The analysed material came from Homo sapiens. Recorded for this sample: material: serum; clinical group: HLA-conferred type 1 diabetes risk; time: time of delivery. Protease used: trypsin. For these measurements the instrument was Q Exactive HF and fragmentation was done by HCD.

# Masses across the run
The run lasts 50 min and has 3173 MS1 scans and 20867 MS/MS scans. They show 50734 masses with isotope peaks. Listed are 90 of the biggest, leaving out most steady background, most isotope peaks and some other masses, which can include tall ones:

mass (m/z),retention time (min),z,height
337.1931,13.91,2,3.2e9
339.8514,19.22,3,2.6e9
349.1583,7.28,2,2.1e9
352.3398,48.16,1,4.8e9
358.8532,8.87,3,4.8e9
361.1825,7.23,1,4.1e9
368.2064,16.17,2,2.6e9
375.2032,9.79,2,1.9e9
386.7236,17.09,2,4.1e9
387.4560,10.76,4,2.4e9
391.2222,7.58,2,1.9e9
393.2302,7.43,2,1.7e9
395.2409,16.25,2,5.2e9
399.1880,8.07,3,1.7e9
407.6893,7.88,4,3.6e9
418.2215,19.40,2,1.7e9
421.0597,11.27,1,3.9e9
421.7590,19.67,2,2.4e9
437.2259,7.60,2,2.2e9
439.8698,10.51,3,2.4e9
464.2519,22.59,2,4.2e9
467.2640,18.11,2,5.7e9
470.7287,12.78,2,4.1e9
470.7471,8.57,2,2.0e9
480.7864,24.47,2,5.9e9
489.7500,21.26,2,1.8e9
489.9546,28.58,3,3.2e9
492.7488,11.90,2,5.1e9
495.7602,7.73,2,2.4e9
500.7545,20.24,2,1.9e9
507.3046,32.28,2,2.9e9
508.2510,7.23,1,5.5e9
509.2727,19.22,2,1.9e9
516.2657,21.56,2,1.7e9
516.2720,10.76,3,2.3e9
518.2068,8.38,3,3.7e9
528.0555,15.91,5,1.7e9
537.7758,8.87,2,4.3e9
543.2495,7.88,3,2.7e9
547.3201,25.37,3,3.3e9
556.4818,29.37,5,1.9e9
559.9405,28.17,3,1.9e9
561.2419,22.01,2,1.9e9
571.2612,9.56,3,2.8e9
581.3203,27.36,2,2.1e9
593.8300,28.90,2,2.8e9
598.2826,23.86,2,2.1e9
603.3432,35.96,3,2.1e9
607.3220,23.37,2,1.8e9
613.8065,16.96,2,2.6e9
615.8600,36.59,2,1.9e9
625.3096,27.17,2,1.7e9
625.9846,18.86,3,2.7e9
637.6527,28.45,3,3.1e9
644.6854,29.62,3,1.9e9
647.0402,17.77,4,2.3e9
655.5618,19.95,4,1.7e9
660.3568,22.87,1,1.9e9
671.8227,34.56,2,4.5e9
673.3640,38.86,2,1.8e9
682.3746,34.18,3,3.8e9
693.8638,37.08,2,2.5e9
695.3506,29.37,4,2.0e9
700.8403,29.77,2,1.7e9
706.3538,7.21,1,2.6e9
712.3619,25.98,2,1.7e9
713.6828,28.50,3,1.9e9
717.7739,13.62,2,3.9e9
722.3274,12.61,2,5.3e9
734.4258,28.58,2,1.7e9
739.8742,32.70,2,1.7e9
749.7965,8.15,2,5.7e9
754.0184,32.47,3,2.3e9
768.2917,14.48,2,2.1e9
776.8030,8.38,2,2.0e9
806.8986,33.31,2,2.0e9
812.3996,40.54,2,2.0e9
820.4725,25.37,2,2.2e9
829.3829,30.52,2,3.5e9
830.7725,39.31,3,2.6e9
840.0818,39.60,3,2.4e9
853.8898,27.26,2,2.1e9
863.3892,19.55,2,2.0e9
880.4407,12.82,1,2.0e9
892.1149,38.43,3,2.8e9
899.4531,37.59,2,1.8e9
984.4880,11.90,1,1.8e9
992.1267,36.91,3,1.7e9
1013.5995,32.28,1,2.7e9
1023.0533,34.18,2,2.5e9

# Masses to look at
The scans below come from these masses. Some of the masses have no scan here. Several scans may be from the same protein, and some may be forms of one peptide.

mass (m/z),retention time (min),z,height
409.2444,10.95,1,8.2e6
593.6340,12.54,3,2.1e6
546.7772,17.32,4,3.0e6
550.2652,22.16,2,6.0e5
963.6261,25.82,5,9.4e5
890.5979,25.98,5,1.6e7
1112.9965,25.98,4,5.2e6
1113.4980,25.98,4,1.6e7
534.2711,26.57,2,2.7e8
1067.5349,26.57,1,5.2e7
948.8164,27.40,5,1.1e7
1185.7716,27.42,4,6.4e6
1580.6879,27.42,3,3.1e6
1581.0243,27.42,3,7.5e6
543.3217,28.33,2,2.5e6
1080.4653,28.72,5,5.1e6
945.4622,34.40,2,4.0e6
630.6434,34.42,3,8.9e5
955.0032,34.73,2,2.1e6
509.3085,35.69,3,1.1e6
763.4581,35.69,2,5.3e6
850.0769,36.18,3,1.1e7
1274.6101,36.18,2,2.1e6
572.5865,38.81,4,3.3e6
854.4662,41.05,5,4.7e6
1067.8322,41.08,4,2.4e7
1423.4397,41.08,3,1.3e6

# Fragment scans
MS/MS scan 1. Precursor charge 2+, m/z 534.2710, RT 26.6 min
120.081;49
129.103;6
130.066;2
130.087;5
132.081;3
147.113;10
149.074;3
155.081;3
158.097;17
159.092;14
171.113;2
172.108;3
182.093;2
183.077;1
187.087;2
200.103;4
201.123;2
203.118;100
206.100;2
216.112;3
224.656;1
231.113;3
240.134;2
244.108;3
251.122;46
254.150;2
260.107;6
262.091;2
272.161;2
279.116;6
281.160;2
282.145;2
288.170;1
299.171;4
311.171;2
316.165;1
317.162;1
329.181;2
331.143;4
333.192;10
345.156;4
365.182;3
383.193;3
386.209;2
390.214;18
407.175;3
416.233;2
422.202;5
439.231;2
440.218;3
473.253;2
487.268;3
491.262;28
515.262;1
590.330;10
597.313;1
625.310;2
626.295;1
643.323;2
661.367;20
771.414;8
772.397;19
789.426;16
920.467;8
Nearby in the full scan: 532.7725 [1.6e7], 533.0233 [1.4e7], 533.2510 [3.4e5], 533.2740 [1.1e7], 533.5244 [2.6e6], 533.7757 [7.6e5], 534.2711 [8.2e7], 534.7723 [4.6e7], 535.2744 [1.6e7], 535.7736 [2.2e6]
Suggested sequence: FMQAVTGWK (near certain, 99%)
Ions assigned: 147.113 = y1, 333.192 = y2, 390.214 = y3, 491.262 = y4, 590.330 = y5, 661.367 = y6, 789.426 = y7, 920.467 = y8, 279.116 = b2, 407.175 = b3, 129.103 = y1-H2O, 130.087 = y1-NH3, 316.165 = y2-NH3, 473.253 = y4-H2O, 771.414 = y7-H2O, 772.397 = y7-NH3, 386.209 = y7-H2O++, 251.122 = a2, 171.113 = internal AV, 172.108 = internal QA-CO, 200.103 = internal QA, 201.123 = internal VT, 216.112 = internal GW-CO, 244.108 = internal GW, 254.150 = internal AVT-H2O, 260.107 = internal MQ, 272.161 = internal AVT, 299.171 = internal QAV, 329.181 = internal AVTG, 331.143 = internal MQA, 345.156 = internal TGW, 120.081 = Imm-F, 159.092 = Imm-W

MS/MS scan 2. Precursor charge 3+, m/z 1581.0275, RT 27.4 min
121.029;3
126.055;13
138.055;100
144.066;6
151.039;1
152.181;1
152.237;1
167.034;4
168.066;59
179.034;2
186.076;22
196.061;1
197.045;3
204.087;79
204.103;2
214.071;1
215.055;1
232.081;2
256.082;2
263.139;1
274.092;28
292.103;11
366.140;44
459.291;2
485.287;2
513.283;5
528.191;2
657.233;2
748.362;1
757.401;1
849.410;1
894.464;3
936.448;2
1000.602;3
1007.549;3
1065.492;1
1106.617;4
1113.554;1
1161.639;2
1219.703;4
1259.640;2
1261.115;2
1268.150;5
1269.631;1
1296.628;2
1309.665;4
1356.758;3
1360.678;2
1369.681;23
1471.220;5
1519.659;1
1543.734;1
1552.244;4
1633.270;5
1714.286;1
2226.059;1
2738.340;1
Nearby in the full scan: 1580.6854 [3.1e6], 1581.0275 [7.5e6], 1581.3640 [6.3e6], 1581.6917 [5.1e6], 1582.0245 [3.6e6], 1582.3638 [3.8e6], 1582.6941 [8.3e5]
Suggested sequence: VYIHPFHLVIHN[Glycan:HexNAc4Hex5NeuAc2]ESTC[Carbamidomethyl]EQLAK selected as M+1 (very likely, 90%)
Ions assigned: 459.291 = y4, 748.362 = y6, 849.410 = y7, 936.448 = y8, 1065.492 = y9, 263.139 = b2, 513.283 = b4, 757.401 = b6, 894.464 = b7, 1007.549 = b8, 1106.617 = b9, 1219.703 = b10, 1356.758 = b11, 485.287 = a4, 138.055 = oxonium HexNAc fragment, 144.066 = oxonium HexNAc fragment, 168.066 = oxonium HexNAc-2H2O, 186.076 = oxonium HexNAc-H2O, 204.087 = oxonium HexNAc, 274.092 = oxonium NeuAc-H2O, 292.103 = oxonium NeuAc, 366.140 = oxonium HexHexNAc, 528.191 = oxonium Hex2HexNAc, 657.233 = oxonium HexHexNAcNeuAc, 1268.150 = Y0++, 1369.681 = Y1++, 1471.220 = Y2++, 1552.244 = Y3++, 1633.270 = Y4++

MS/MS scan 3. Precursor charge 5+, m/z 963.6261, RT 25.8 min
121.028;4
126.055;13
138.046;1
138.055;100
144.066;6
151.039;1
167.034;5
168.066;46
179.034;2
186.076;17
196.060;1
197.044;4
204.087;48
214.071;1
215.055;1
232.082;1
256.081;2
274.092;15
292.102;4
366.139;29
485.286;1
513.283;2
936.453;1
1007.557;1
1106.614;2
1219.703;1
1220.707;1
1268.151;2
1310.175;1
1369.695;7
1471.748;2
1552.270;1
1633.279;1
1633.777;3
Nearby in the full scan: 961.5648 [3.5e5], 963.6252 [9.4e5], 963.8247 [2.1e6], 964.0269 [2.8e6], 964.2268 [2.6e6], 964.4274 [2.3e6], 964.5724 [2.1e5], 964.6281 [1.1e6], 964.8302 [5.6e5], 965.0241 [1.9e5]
Suggested sequence: VYIHPFHLVIHN[Glycan:HexNAc5Hex6NeuAc1]ESTC[Carbamidomethyl]EQLAK (very likely, 90%)
Ions assigned: 936.453 = y8, 513.283 = b4, 1007.557 = b8, 1106.614 = b9, 1219.703 = b10, 485.286 = a4, 138.055 = oxonium HexNAc fragment, 144.066 = oxonium HexNAc fragment, 168.066 = oxonium HexNAc-2H2O, 186.076 = oxonium HexNAc-H2O, 204.087 = oxonium HexNAc, 274.092 = oxonium NeuAc-H2O, 292.102 = oxonium NeuAc, 366.139 = oxonium HexHexNAc, 1268.151 = Y0++, 1369.695 = Y1++, 1552.270 = Y3++, 1633.279 = Y4++, 1220.707 = b10 13C, 1633.777 = Y4++ 13C

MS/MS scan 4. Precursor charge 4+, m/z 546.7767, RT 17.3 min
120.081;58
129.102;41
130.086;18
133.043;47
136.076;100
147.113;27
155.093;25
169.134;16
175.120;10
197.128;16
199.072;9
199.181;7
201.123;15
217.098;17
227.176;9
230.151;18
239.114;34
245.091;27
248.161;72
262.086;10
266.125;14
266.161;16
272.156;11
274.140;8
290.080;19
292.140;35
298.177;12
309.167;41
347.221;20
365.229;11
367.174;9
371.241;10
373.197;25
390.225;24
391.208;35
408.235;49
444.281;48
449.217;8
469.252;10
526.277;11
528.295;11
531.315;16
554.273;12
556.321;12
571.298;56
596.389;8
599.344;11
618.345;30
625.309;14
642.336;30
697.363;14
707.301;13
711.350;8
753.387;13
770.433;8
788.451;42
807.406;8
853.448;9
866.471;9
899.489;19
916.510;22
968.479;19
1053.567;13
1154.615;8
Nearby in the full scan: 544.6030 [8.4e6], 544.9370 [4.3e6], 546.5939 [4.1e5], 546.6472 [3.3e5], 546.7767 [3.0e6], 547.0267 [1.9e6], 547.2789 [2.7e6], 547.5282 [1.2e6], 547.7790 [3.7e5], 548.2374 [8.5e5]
Suggested sequence: [Carbamyl]-HKVYAC[Carbamidomethyl]EVTHQGLSSPVTK (toss-up, 45%); HK[Carbamyl]VYAC[Carbamidomethyl]EVTHQGLSSPVTK (toss-up, 45%)
The fragments leave the site open.
Ions assigned for the leading candidate: 147.113 = y1, 248.161 = y2, 444.281 = y4, 531.315 = y5, 266.161 = y5++, 618.345 = y6, 788.451 = y8, 916.510 = y9, 1053.567 = y10, 1154.615 = y11, 807.406 = y15++, 309.167 = b2, 408.235 = b3, 571.298 = b4, 642.336 = b5, 129.102 = y1-H2O, 130.086 = y1-NH3, 230.151 = y2-H2O, 770.433 = y8-H2O, 899.489 = y9-NH3, 292.140 = b2-NH3, 390.225 = b3-H2O, 391.208 = b3-NH3, 554.273 = b4-NH3, 625.309 = b5-NH3, 169.134 = internal PV-CO, 197.128 = internal PV, 201.123 = internal VT, 239.114 = internal TH, 262.086 = internal C[Carbamidomethyl]E-CO, 266.125 = internal HQ, 290.080 = internal C[Carbamidomethyl]E, 298.177 = internal PVT, 367.174 = internal THQ, 133.043 = Imm-C(cam), 136.076 = Imm-Y

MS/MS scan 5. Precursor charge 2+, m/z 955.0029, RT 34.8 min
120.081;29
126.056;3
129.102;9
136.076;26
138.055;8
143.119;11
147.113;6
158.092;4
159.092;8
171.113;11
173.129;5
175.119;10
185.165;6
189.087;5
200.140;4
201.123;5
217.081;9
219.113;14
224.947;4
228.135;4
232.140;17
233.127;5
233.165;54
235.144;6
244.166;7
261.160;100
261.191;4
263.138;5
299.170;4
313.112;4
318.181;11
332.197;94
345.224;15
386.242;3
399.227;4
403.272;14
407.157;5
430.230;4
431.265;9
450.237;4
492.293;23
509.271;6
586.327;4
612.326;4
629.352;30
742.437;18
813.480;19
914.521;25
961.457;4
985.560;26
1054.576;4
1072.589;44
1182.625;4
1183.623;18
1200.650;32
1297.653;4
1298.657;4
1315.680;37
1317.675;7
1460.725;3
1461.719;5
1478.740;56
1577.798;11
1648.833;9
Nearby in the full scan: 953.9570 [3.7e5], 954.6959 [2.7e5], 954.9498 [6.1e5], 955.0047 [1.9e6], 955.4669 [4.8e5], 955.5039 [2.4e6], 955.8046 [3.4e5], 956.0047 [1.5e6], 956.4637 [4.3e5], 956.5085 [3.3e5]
Suggested sequence: LFAVYDQSATALHFLGR (near certain, 99%)
Ions assigned: 175.119 = y1, 232.140 = y2, 345.224 = y3, 492.293 = y4, 629.352 = y5, 742.437 = y6, 813.480 = y7, 914.521 = y8, 985.560 = y9, 1072.589 = y10, 1200.650 = y11, 1315.680 = y12, 1478.740 = y13, 1577.798 = y14, 1648.833 = y15, 261.160 = b2, 332.197 = b3, 431.265 = b4, 158.092 = y1-NH3, 612.326 = y5-NH3, 1054.576 = y10-H2O, 1183.623 = y11-NH3, 1297.653 = y12-H2O, 1298.657 = y12-NH3, 1460.725 = y13-H2O, 1461.719 = y13-NH3, 233.165 = a2, 403.272 = a4, 143.119 = internal AV-CO, 171.113 = internal AV, 219.113 = internal FA, 235.144 = internal VY-CO, 263.138 = internal VY, 318.181 = internal FAV, 407.157 = internal YDQ, 120.081 = Imm-F, 136.076 = Imm-Y

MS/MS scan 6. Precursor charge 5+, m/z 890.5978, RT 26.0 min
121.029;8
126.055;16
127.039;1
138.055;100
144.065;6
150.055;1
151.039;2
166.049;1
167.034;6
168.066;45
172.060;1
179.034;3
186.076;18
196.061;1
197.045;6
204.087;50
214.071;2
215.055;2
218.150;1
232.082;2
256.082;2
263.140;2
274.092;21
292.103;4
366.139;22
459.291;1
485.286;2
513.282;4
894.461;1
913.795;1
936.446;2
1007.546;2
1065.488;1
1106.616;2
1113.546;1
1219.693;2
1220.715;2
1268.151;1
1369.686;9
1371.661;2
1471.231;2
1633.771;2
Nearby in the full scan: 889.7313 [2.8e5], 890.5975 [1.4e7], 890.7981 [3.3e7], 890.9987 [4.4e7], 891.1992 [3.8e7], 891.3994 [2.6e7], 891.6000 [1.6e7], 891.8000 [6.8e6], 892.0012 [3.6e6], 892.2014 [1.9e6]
Suggested sequence: VYIHPFHLVIHN[Glycan:HexNAc4Hex5NeuAc1]ESTC[Carbamidomethyl]EQLAK (very likely, 90%)
Ions assigned: 218.150 = y2, 459.291 = y4, 936.446 = y8, 1065.488 = y9, 263.140 = b2, 513.282 = b4, 894.461 = b7, 1007.546 = b8, 1106.616 = b9, 1219.693 = b10, 485.286 = a4, 138.055 = oxonium HexNAc fragment, 144.065 = oxonium HexNAc fragment, 168.066 = oxonium HexNAc-2H2O, 186.076 = oxonium HexNAc-H2O, 204.087 = oxonium HexNAc, 274.092 = oxonium NeuAc-H2O, 292.103 = oxonium NeuAc, 366.139 = oxonium HexHexNAc, 1268.151 = Y0++, 1369.686 = Y1++, 1471.231 = Y2++

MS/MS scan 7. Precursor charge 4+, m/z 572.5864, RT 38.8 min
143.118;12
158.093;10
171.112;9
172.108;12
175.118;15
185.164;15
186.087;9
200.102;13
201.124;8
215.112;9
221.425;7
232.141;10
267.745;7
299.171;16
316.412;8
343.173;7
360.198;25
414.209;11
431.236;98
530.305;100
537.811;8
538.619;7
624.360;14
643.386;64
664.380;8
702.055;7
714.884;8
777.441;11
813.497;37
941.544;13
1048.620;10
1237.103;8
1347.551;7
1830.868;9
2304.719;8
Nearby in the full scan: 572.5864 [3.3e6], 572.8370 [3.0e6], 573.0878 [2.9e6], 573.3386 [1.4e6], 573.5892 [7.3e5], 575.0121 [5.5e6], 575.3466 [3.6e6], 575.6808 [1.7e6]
Suggested sequence: LDAHKVLSALQAVQGLLVAQGR (near certain, 99%)
Ions assigned: 175.118 = y1, 232.141 = y2, 360.198 = y3, 431.236 = y4, 530.305 = y5, 643.386 = y6, 813.497 = y8, 941.544 = y9, 664.380 = b6, 1048.620 = b10, 624.360 = b12++, 158.093 = y1-NH3, 215.112 = y2-NH3, 343.173 = y3-NH3, 414.209 = y4-NH3, 201.124 = a2, 143.118 = internal AV-CO, 171.112 = internal AV, 172.108 = internal QA-CO, 186.087 = internal QG, 200.102 = internal QA, 299.171 = internal QAV

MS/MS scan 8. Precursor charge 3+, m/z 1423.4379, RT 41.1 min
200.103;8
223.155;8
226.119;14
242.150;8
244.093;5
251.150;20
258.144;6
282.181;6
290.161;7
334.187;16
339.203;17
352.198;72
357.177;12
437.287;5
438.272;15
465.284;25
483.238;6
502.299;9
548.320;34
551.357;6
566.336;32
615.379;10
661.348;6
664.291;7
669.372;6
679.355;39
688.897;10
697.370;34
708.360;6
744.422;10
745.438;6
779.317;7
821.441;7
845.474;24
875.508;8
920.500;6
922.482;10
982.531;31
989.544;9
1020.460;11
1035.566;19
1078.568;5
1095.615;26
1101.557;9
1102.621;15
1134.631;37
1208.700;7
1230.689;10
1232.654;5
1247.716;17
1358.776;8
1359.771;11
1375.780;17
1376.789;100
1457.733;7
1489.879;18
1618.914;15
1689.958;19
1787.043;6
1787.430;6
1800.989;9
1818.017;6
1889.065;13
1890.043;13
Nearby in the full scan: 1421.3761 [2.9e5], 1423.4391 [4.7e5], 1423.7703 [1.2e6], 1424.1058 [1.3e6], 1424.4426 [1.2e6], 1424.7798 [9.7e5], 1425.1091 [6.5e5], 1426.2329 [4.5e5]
Suggested sequence: TIHLTMPQLVLQGSYDLQDLLAQAELPAILHTELNLQK (near certain, 99%)
Ions assigned: 502.299 = y4, 615.379 = y5, 744.422 = y6, 845.474 = y7, 982.531 = y8, 1095.615 = y9, 548.320 = y9++, 1208.700 = y10, 1376.789 = y12, 688.897 = y12++, 1489.879 = y13, 745.438 = y13++, 1618.914 = y14, 1689.958 = y15, 1818.017 = y16, 1889.065 = y17, 352.198 = b3, 465.284 = b4, 566.336 = b5, 697.370 = b6, 922.482 = b8, 1035.566 = b9, 1134.631 = b10, 1247.716 = b11, 1375.780 = b12, 258.144 = y2-NH3, 1359.771 = y12-NH3, 1800.989 = y16-NH3, 334.187 = b3-H2O, 679.355 = b6-H2O, 1230.689 = b11-NH3, 437.287 = a4, 669.372 = a6, 200.103 = internal AQ, 223.155 = internal IH-CO, 226.119 = internal PQ, 242.150 = internal QL, 244.093 = internal QD, 251.150 = internal IH, 282.181 = internal LPA, 339.203 = internal PQL, 357.177 = internal DLQ, 438.272 = internal PQLV, 483.238 = internal HLTM, 551.357 = internal PQLVL

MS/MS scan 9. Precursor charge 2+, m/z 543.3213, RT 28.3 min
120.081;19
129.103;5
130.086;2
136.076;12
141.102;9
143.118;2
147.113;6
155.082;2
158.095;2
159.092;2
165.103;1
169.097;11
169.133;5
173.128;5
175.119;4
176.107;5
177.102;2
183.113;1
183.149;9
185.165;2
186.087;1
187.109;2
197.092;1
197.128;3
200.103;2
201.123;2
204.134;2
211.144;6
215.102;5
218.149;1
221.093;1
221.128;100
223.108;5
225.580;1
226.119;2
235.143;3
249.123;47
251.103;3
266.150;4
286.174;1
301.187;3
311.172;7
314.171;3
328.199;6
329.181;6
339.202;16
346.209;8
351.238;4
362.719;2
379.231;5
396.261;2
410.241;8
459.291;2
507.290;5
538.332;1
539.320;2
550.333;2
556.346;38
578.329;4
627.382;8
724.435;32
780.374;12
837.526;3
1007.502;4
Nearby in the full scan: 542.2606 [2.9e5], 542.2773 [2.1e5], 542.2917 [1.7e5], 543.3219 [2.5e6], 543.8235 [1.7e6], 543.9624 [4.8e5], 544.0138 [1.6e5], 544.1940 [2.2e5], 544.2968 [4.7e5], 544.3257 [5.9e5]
Suggested sequence: TFIPAPIQAK (near certain, 99%)
Ions assigned: 147.113 = y1, 218.149 = y2, 346.209 = y3, 459.291 = y4, 556.346 = y5, 627.382 = y6, 724.435 = y7, 362.719 = y7++, 837.526 = y8, 249.123 = b2, 129.103 = y1-H2O, 130.086 = y1-NH3, 201.123 = y2-NH3, 328.199 = y3-H2O, 329.181 = y3-NH3, 539.320 = y5-NH3, 221.128 = a2, 141.102 = internal PA-CO, 169.097 = internal PA, 183.149 = internal IP-CO, 200.103 = internal QA, 211.144 = internal IP, 266.150 = internal PAP, 339.202 = internal PIQ, 379.231 = internal IPAP, 410.241 = internal APIQ, 507.290 = internal PAPIQ, 578.329 = internal PAPIQA, 120.081 = Imm-F

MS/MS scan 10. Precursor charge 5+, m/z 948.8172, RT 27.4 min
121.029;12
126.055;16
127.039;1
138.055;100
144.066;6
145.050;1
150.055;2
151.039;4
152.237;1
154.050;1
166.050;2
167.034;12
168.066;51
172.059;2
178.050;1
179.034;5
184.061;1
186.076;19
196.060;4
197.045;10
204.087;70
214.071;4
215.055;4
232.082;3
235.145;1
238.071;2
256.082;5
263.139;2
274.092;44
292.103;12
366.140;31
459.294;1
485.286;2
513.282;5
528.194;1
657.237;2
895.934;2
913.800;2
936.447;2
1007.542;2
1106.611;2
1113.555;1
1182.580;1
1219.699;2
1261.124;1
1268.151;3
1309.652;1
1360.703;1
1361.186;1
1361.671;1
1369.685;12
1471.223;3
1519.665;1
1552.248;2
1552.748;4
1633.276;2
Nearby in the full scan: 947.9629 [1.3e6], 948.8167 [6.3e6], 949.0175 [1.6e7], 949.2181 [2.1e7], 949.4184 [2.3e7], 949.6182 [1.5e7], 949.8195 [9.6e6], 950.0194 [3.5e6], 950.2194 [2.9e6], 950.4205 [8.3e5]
Suggested sequence: VYIHPFHLVIHN[Glycan:HexNAc4Hex5NeuAc2]ESTC[Carbamidomethyl]EQLAK (very likely, 90%)
Ions assigned: 459.294 = y4, 936.447 = y8, 263.139 = b2, 513.282 = b4, 1007.542 = b8, 1106.611 = b9, 1219.699 = b10, 235.145 = a2, 485.286 = a4, 138.055 = oxonium HexNAc fragment, 144.066 = oxonium HexNAc fragment, 168.066 = oxonium HexNAc-2H2O, 186.076 = oxonium HexNAc-H2O, 204.087 = oxonium HexNAc, 274.092 = oxonium NeuAc-H2O, 292.103 = oxonium NeuAc, 366.140 = oxonium HexHexNAc, 528.194 = oxonium Hex2HexNAc, 657.237 = oxonium HexHexNAcNeuAc, 1268.151 = Y0++, 1369.685 = Y1++, 1471.223 = Y2++, 1552.248 = Y3++, 1633.276 = Y4++, 1552.748 = Y3++ 13C

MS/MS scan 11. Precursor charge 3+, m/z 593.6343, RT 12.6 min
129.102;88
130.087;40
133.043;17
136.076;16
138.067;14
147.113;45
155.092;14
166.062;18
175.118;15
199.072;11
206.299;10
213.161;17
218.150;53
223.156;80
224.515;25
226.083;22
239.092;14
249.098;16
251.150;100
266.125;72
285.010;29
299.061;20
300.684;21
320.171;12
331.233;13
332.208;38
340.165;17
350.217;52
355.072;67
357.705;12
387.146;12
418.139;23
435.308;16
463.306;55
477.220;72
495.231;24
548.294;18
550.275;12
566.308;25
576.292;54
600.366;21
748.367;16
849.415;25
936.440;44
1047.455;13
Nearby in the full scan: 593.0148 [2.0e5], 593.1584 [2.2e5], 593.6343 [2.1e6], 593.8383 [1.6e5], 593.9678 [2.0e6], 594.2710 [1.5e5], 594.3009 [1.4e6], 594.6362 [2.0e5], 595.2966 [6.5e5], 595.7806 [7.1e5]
Suggested sequence: HLVIHNESTC[Carbamidomethyl]EQLAK (near certain, 99%)
Ions assigned: 147.113 = y1, 218.150 = y2, 331.233 = y3, 748.367 = y6, 849.415 = y7, 936.440 = y8, 251.150 = b2, 350.217 = b3, 463.306 = b4, 600.366 = b5, 300.684 = b5++, 357.705 = b6++, 129.102 = y1-H2O, 130.087 = y1-NH3, 332.208 = b3-H2O, 223.156 = a2, 435.308 = a4, 213.161 = internal LV, 418.139 = internal C[Carbamidomethyl]EQ, 133.043 = Imm-C(cam)

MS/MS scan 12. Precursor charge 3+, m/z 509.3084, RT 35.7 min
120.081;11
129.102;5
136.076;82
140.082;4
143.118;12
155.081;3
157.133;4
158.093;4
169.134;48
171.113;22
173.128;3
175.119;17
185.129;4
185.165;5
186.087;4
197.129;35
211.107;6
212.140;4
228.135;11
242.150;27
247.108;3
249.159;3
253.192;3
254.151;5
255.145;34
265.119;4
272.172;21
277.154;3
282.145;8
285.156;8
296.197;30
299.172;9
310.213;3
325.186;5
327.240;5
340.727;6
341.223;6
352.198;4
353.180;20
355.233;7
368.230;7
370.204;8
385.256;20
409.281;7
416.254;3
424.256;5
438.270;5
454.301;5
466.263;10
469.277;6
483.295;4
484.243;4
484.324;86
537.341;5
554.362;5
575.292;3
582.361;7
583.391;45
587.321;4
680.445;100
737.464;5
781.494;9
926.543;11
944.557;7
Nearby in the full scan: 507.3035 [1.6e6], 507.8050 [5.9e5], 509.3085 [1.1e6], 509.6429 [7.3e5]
Suggested sequence: VQGLALYTPVVLPR (near certain, 99%)
Ions assigned: 175.119 = y1, 272.172 = y2, 385.256 = y3, 484.324 = y4, 583.391 = y5, 680.445 = y6, 340.727 = y6++, 781.494 = y7, 944.557 = y8, 228.135 = b2, 285.156 = b3, 469.277 = b5, 582.361 = b6, 158.093 = y1-NH3, 255.145 = y2-NH3, 368.230 = y3-NH3, 926.543 = y8-H2O, 211.107 = b2-NH3, 554.362 = a6, 143.118 = internal GL-CO, 157.133 = internal LA-CO, 169.134 = internal PV-CO, 171.113 = internal GL, 185.129 = internal LA, 186.087 = internal QG, 197.129 = internal PV, 242.150 = internal GLA, 247.108 = internal YT-H2O, 249.159 = internal LY-CO, 265.119 = internal YT, 277.154 = internal LY, 296.197 = internal PVV, 299.172 = internal QGL, 310.213 = internal VLP, 355.233 = internal GLAL, 409.281 = internal PVVL, 136.076 = Imm-Y

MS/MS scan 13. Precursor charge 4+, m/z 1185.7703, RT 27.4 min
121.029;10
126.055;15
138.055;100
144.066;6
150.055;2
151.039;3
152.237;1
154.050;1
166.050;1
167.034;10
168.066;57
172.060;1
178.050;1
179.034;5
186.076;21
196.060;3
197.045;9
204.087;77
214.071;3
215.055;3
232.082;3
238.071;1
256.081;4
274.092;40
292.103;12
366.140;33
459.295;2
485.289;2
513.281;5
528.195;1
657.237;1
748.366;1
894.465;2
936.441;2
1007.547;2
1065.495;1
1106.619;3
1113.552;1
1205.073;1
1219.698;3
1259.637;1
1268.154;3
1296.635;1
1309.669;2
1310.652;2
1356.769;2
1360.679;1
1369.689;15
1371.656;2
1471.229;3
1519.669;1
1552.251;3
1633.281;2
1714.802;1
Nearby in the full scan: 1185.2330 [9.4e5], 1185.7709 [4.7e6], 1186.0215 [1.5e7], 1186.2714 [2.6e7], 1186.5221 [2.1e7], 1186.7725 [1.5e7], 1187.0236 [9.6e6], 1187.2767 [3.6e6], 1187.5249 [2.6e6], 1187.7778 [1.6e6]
Suggested sequence: VYIHPFHLVIHN[Glycan:HexNAc4Hex5NeuAc2]ESTC[Carbamidomethyl]EQLAK (very likely, 90%)
Ions assigned: 459.295 = y4, 748.366 = y6, 936.441 = y8, 1065.495 = y9, 513.281 = b4, 894.465 = b7, 1007.547 = b8, 1106.619 = b9, 1219.698 = b10, 1356.769 = b11, 485.289 = a4, 138.055 = oxonium HexNAc fragment, 144.066 = oxonium HexNAc fragment, 168.066 = oxonium HexNAc-2H2O, 186.076 = oxonium HexNAc-H2O, 204.087 = oxonium HexNAc, 274.092 = oxonium NeuAc-H2O, 292.103 = oxonium NeuAc, 366.140 = oxonium HexHexNAc, 528.195 = oxonium Hex2HexNAc, 657.237 = oxonium HexHexNAcNeuAc, 1268.154 = Y0++, 1369.689 = Y1++, 1471.229 = Y2++, 1552.251 = Y3++, 1633.281 = Y4++

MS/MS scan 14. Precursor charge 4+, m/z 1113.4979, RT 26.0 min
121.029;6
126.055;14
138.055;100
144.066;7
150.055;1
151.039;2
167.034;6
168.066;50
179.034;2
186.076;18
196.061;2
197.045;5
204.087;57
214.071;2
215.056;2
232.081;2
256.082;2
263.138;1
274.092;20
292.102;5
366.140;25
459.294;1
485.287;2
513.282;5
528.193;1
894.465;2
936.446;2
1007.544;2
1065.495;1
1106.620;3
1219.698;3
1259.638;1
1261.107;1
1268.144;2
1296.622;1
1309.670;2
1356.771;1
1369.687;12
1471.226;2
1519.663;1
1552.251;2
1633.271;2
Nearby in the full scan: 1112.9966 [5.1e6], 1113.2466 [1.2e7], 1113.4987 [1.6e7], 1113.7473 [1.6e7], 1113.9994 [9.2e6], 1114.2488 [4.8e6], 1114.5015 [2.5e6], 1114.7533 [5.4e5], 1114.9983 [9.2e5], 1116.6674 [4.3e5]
Suggested sequence: VYIHPFHLVIHN[Glycan:HexNAc4Hex5NeuAc1]ESTC[Carbamidomethyl]EQLAK selected as M+2 (very likely, 90%)
Ions assigned: 459.294 = y4, 936.446 = y8, 1065.495 = y9, 263.138 = b2, 513.282 = b4, 894.465 = b7, 1007.544 = b8, 1106.620 = b9, 1219.698 = b10, 1356.771 = b11, 485.287 = a4, 138.055 = oxonium HexNAc fragment, 144.066 = oxonium HexNAc fragment, 168.066 = oxonium HexNAc-2H2O, 186.076 = oxonium HexNAc-H2O, 204.087 = oxonium HexNAc, 274.092 = oxonium NeuAc-H2O, 292.102 = oxonium NeuAc, 366.140 = oxonium HexHexNAc, 528.193 = oxonium Hex2HexNAc, 1268.144 = Y0++, 1369.687 = Y1++, 1471.226 = Y2++, 1552.251 = Y3++, 1633.271 = Y4++

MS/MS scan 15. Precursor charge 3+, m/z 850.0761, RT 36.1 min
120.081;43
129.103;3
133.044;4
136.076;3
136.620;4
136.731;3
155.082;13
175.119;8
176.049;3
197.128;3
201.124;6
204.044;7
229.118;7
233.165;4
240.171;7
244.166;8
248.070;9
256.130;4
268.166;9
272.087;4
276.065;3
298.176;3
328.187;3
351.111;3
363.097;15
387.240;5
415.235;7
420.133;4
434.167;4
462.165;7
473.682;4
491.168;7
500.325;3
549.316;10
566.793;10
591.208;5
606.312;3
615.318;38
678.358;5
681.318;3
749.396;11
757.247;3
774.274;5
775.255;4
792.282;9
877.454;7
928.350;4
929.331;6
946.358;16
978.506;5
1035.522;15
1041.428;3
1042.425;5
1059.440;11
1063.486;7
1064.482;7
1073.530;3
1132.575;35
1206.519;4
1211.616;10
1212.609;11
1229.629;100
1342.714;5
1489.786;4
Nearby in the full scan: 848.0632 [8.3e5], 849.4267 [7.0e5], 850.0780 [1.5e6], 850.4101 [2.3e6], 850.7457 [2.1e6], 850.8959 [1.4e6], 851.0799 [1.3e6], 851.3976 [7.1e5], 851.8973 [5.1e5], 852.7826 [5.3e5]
Suggested sequence: SC[Carbamidomethyl]DVESNPGIFLPPGTQAEFNLR (near certain, 99%)
Ions assigned: 175.119 = y1, 549.316 = y4, 678.358 = y5, 749.396 = y6, 877.454 = y7, 978.506 = y8, 1035.522 = y9, 1132.575 = y10, 566.793 = y10++, 1229.629 = y11, 615.318 = y11++, 1342.714 = y12, 1489.786 = y13, 248.070 = b2, 363.097 = b3, 462.165 = b4, 591.208 = b5, 792.282 = b7, 946.358 = b9, 1059.440 = b10, 1206.519 = b11, 1211.616 = y11-H2O, 1212.609 = y11-NH3, 606.312 = y11-H2O++, 774.274 = b7-H2O, 775.255 = b7-NH3, 928.350 = b9-H2O, 929.331 = b9-NH3, 1041.428 = b10-H2O, 1042.425 = b10-NH3, 155.082 = internal PG, 201.124 = internal VE-CO, 229.118 = internal VE, 256.130 = internal PGT, 268.166 = internal PGI, 276.065 = internal C[Carbamidomethyl]D, 415.235 = internal PGIF, 120.081 = Imm-F, 133.044 = Imm-C(cam)

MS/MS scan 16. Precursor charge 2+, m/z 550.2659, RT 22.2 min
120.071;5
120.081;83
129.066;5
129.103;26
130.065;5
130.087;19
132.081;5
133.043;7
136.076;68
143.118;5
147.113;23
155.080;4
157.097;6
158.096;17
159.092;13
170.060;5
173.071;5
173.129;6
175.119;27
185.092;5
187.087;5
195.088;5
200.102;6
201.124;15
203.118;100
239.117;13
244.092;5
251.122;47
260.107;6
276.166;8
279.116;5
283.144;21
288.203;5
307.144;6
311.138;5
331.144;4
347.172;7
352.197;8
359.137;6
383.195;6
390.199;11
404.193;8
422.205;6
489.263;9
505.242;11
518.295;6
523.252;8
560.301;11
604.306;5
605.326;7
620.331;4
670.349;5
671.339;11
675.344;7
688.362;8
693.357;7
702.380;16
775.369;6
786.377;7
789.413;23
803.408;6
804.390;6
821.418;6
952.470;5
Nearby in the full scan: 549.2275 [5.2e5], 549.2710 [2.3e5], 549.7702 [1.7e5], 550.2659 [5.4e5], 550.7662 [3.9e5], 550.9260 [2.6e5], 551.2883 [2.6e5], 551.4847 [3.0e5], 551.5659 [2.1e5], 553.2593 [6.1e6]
Against scan 1, this peptide measures about 31.99 Da heavier. Shared peaks include scan 1's b2 and y1. Shifted by that mass: scan 1's y3 to 422.205, y4 to 523.252, y6 to 693.357, y7 to 821.418, y8 to 952.470.
Suggested sequence: FMQAVTGW[Dioxidation]K (very likely, 90%)
Ions assigned: 147.113 = y1, 422.205 = y3, 523.252 = y4, 693.357 = y6, 821.418 = y7, 952.470 = y8, 279.116 = b2, 129.103 = y1-H2O, 130.087 = y1-NH3, 347.172 = y2-H2O, 404.193 = y3-H2O, 505.242 = y4-H2O, 604.306 = y5-H2O, 675.344 = y6-H2O, 803.408 = y7-H2O, 804.390 = y7-NH3, 251.122 = a2, 331.144 = internal MQA, 120.081 = Imm-F, 159.092 = Imm-W

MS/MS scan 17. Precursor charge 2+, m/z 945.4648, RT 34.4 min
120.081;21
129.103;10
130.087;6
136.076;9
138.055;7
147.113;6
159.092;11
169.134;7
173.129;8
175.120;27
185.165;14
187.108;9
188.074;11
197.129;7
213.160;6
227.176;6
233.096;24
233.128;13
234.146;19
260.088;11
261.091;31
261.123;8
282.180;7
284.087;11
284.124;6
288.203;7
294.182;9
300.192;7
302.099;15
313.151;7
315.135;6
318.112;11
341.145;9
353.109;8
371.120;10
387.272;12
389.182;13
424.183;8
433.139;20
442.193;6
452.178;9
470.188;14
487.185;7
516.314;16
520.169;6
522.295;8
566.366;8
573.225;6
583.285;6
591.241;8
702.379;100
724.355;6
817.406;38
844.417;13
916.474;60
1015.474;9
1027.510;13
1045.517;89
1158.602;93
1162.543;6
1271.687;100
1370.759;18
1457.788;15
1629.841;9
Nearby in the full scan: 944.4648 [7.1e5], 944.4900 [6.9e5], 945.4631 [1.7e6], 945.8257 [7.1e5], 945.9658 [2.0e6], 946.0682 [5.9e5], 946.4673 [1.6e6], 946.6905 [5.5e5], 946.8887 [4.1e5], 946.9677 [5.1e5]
Suggested sequence: MEGDSVLLEVDGEEVLR (near certain, 99%)
Ions assigned: 175.120 = y1, 288.203 = y2, 387.272 = y3, 516.314 = y4, 702.379 = y6, 817.406 = y7, 916.474 = y8, 1045.517 = y9, 1158.602 = y10, 1271.687 = y11, 1370.759 = y12, 1457.788 = y13, 1629.841 = y15, 261.091 = b2, 318.112 = b3, 433.139 = b4, 520.169 = b5, 1027.510 = y9-H2O, 233.096 = a2, 185.165 = internal VL-CO, 187.108 = internal SV, 213.160 = internal VL, 227.176 = internal LL, 260.088 = internal GDS, 282.180 = internal SVL-H2O, 284.087 = internal EGD-H2O, 300.192 = internal SVL, 302.099 = internal EGD

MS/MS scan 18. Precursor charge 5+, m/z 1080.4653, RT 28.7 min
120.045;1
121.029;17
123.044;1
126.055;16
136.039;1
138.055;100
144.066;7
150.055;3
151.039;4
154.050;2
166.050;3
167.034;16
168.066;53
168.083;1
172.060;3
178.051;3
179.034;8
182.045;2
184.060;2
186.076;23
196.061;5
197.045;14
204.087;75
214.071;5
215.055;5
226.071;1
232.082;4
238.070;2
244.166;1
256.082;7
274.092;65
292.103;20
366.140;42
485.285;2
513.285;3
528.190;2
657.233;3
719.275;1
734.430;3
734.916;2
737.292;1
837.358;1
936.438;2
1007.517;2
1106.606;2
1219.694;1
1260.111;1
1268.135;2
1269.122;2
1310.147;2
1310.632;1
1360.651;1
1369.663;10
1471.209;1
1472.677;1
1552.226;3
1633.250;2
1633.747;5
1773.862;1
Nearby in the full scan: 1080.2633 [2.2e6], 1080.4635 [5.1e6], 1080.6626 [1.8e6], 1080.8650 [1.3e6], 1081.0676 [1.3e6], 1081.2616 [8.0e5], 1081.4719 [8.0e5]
Suggested sequence: VYIHPFHLVIHN[Glycan:HexNAc5Hex6NeuAc3]ESTC[Carbamidomethyl]EQLAK selected as M+2 (very likely, 90%)
Ions assigned: 936.438 = y8, 513.285 = b4, 1106.606 = b9, 1219.694 = b10, 485.285 = a4, 138.055 = oxonium HexNAc fragment, 144.066 = oxonium HexNAc fragment, 168.066 = oxonium HexNAc-2H2O, 186.076 = oxonium HexNAc-H2O, 204.087 = oxonium HexNAc, 274.092 = oxonium NeuAc-H2O, 292.103 = oxonium NeuAc, 366.140 = oxonium HexHexNAc, 528.190 = oxonium Hex2HexNAc, 657.233 = oxonium HexHexNAcNeuAc, 1268.135 = Y0++, 1369.663 = Y1++, 1471.209 = Y2++, 1552.226 = Y3++, 1633.250 = Y4++, 1633.747 = Y4++ 13C

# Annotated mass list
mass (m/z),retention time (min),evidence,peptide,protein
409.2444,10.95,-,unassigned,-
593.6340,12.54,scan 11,HLVIHNESTC[Carbamidomethyl]EQLAK,AGT
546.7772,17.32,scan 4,[Carbamyl]-HKVYAC[Carbamidomethyl]EVTHQGLSSPVTK (site uncertain),Immunoglobulin kappa light chain (P0DOX7) (or a close relative)
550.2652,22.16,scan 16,FMQAVTGW[Dioxidation]K,AGT
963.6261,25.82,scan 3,VYIHPFHLVIHN[Glycan:HexNAc5Hex6NeuAc1]ESTC[Carbamidomethyl]EQLAK,AGT
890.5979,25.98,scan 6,VYIHPFHLVIHN[Glycan:HexNAc4Hex5NeuAc1]ESTC[Carbamidomethyl]EQLAK,AGT
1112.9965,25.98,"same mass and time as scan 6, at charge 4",VYIHPFHLVIHN[Glycan:HexNAc4Hex5NeuAc1]ESTC[Carbamidomethyl]EQLAK,AGT
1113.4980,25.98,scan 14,VYIHPFHLVIHN[Glycan:HexNAc4Hex5NeuAc1]ESTC[Carbamidomethyl]EQLAK selected as M+2,AGT
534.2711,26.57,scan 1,FMQAVTGWK,AGT
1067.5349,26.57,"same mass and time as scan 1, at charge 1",FMQAVTGWK,AGT
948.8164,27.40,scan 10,VYIHPFHLVIHN[Glycan:HexNAc4Hex5NeuAc2]ESTC[Carbamidomethyl]EQLAK,AGT
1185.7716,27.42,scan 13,VYIHPFHLVIHN[Glycan:HexNAc4Hex5NeuAc2]ESTC[Carbamidomethyl]EQLAK,AGT
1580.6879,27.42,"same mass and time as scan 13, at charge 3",VYIHPFHLVIHN[Glycan:HexNAc4Hex5NeuAc2]ESTC[Carbamidomethyl]EQLAK,AGT
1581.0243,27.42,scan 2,VYIHPFHLVIHN[Glycan:HexNAc4Hex5NeuAc2]ESTC[Carbamidomethyl]EQLAK selected as M+1,AGT
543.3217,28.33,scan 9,TFIPAPIQAK,AGT
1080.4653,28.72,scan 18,VYIHPFHLVIHN[Glycan:HexNAc5Hex6NeuAc3]ESTC[Carbamidomethyl]EQLAK selected as M+2,AGT
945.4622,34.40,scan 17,MEGDSVLLEVDGEEVLR,SHBG
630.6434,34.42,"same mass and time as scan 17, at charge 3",MEGDSVLLEVDGEEVLR,SHBG
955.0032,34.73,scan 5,LFAVYDQSATALHFLGR,AGT
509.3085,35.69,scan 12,VQGLALYTPVVLPR,AGT
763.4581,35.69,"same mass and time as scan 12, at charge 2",VQGLALYTPVVLPR,AGT
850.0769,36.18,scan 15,SC[Carbamidomethyl]DVESNPGIFLPPGTQAEFNLR,SHBG
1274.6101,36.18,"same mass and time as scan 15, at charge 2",SC[Carbamidomethyl]DVESNPGIFLPPGTQAEFNLR,SHBG
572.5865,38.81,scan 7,LDAHKVLSALQAVQGLLVAQGR,AGT
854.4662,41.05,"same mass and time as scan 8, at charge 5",TIHLTMPQLVLQGSYDLQDLLAQAELPAILHTELNLQK,AGT
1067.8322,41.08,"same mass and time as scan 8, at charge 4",TIHLTMPQLVLQGSYDLQDLLAQAELPAILHTELNLQK,AGT
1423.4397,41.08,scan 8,TIHLTMPQLVLQGSYDLQDLLAQAELPAILHTELNLQK,AGT

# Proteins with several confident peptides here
- Scans 1, 2, 3, 5, 6, 7, 8, 9, 10, 11, 12, 13, 14, 16 and 18: 8 peptides of Angiotensinogen (AGT, P01019). These scans cover residues 27-47, 57-66, 166-187, 215-228, 245-253, 367-404 and 452-468 of its 476 residues.
- Scans 15 and 17: 2 peptides of Sex hormone-binding globulin (SHBG, P04278). These scans cover residues 136-152 and 216-238 of its 402 residues.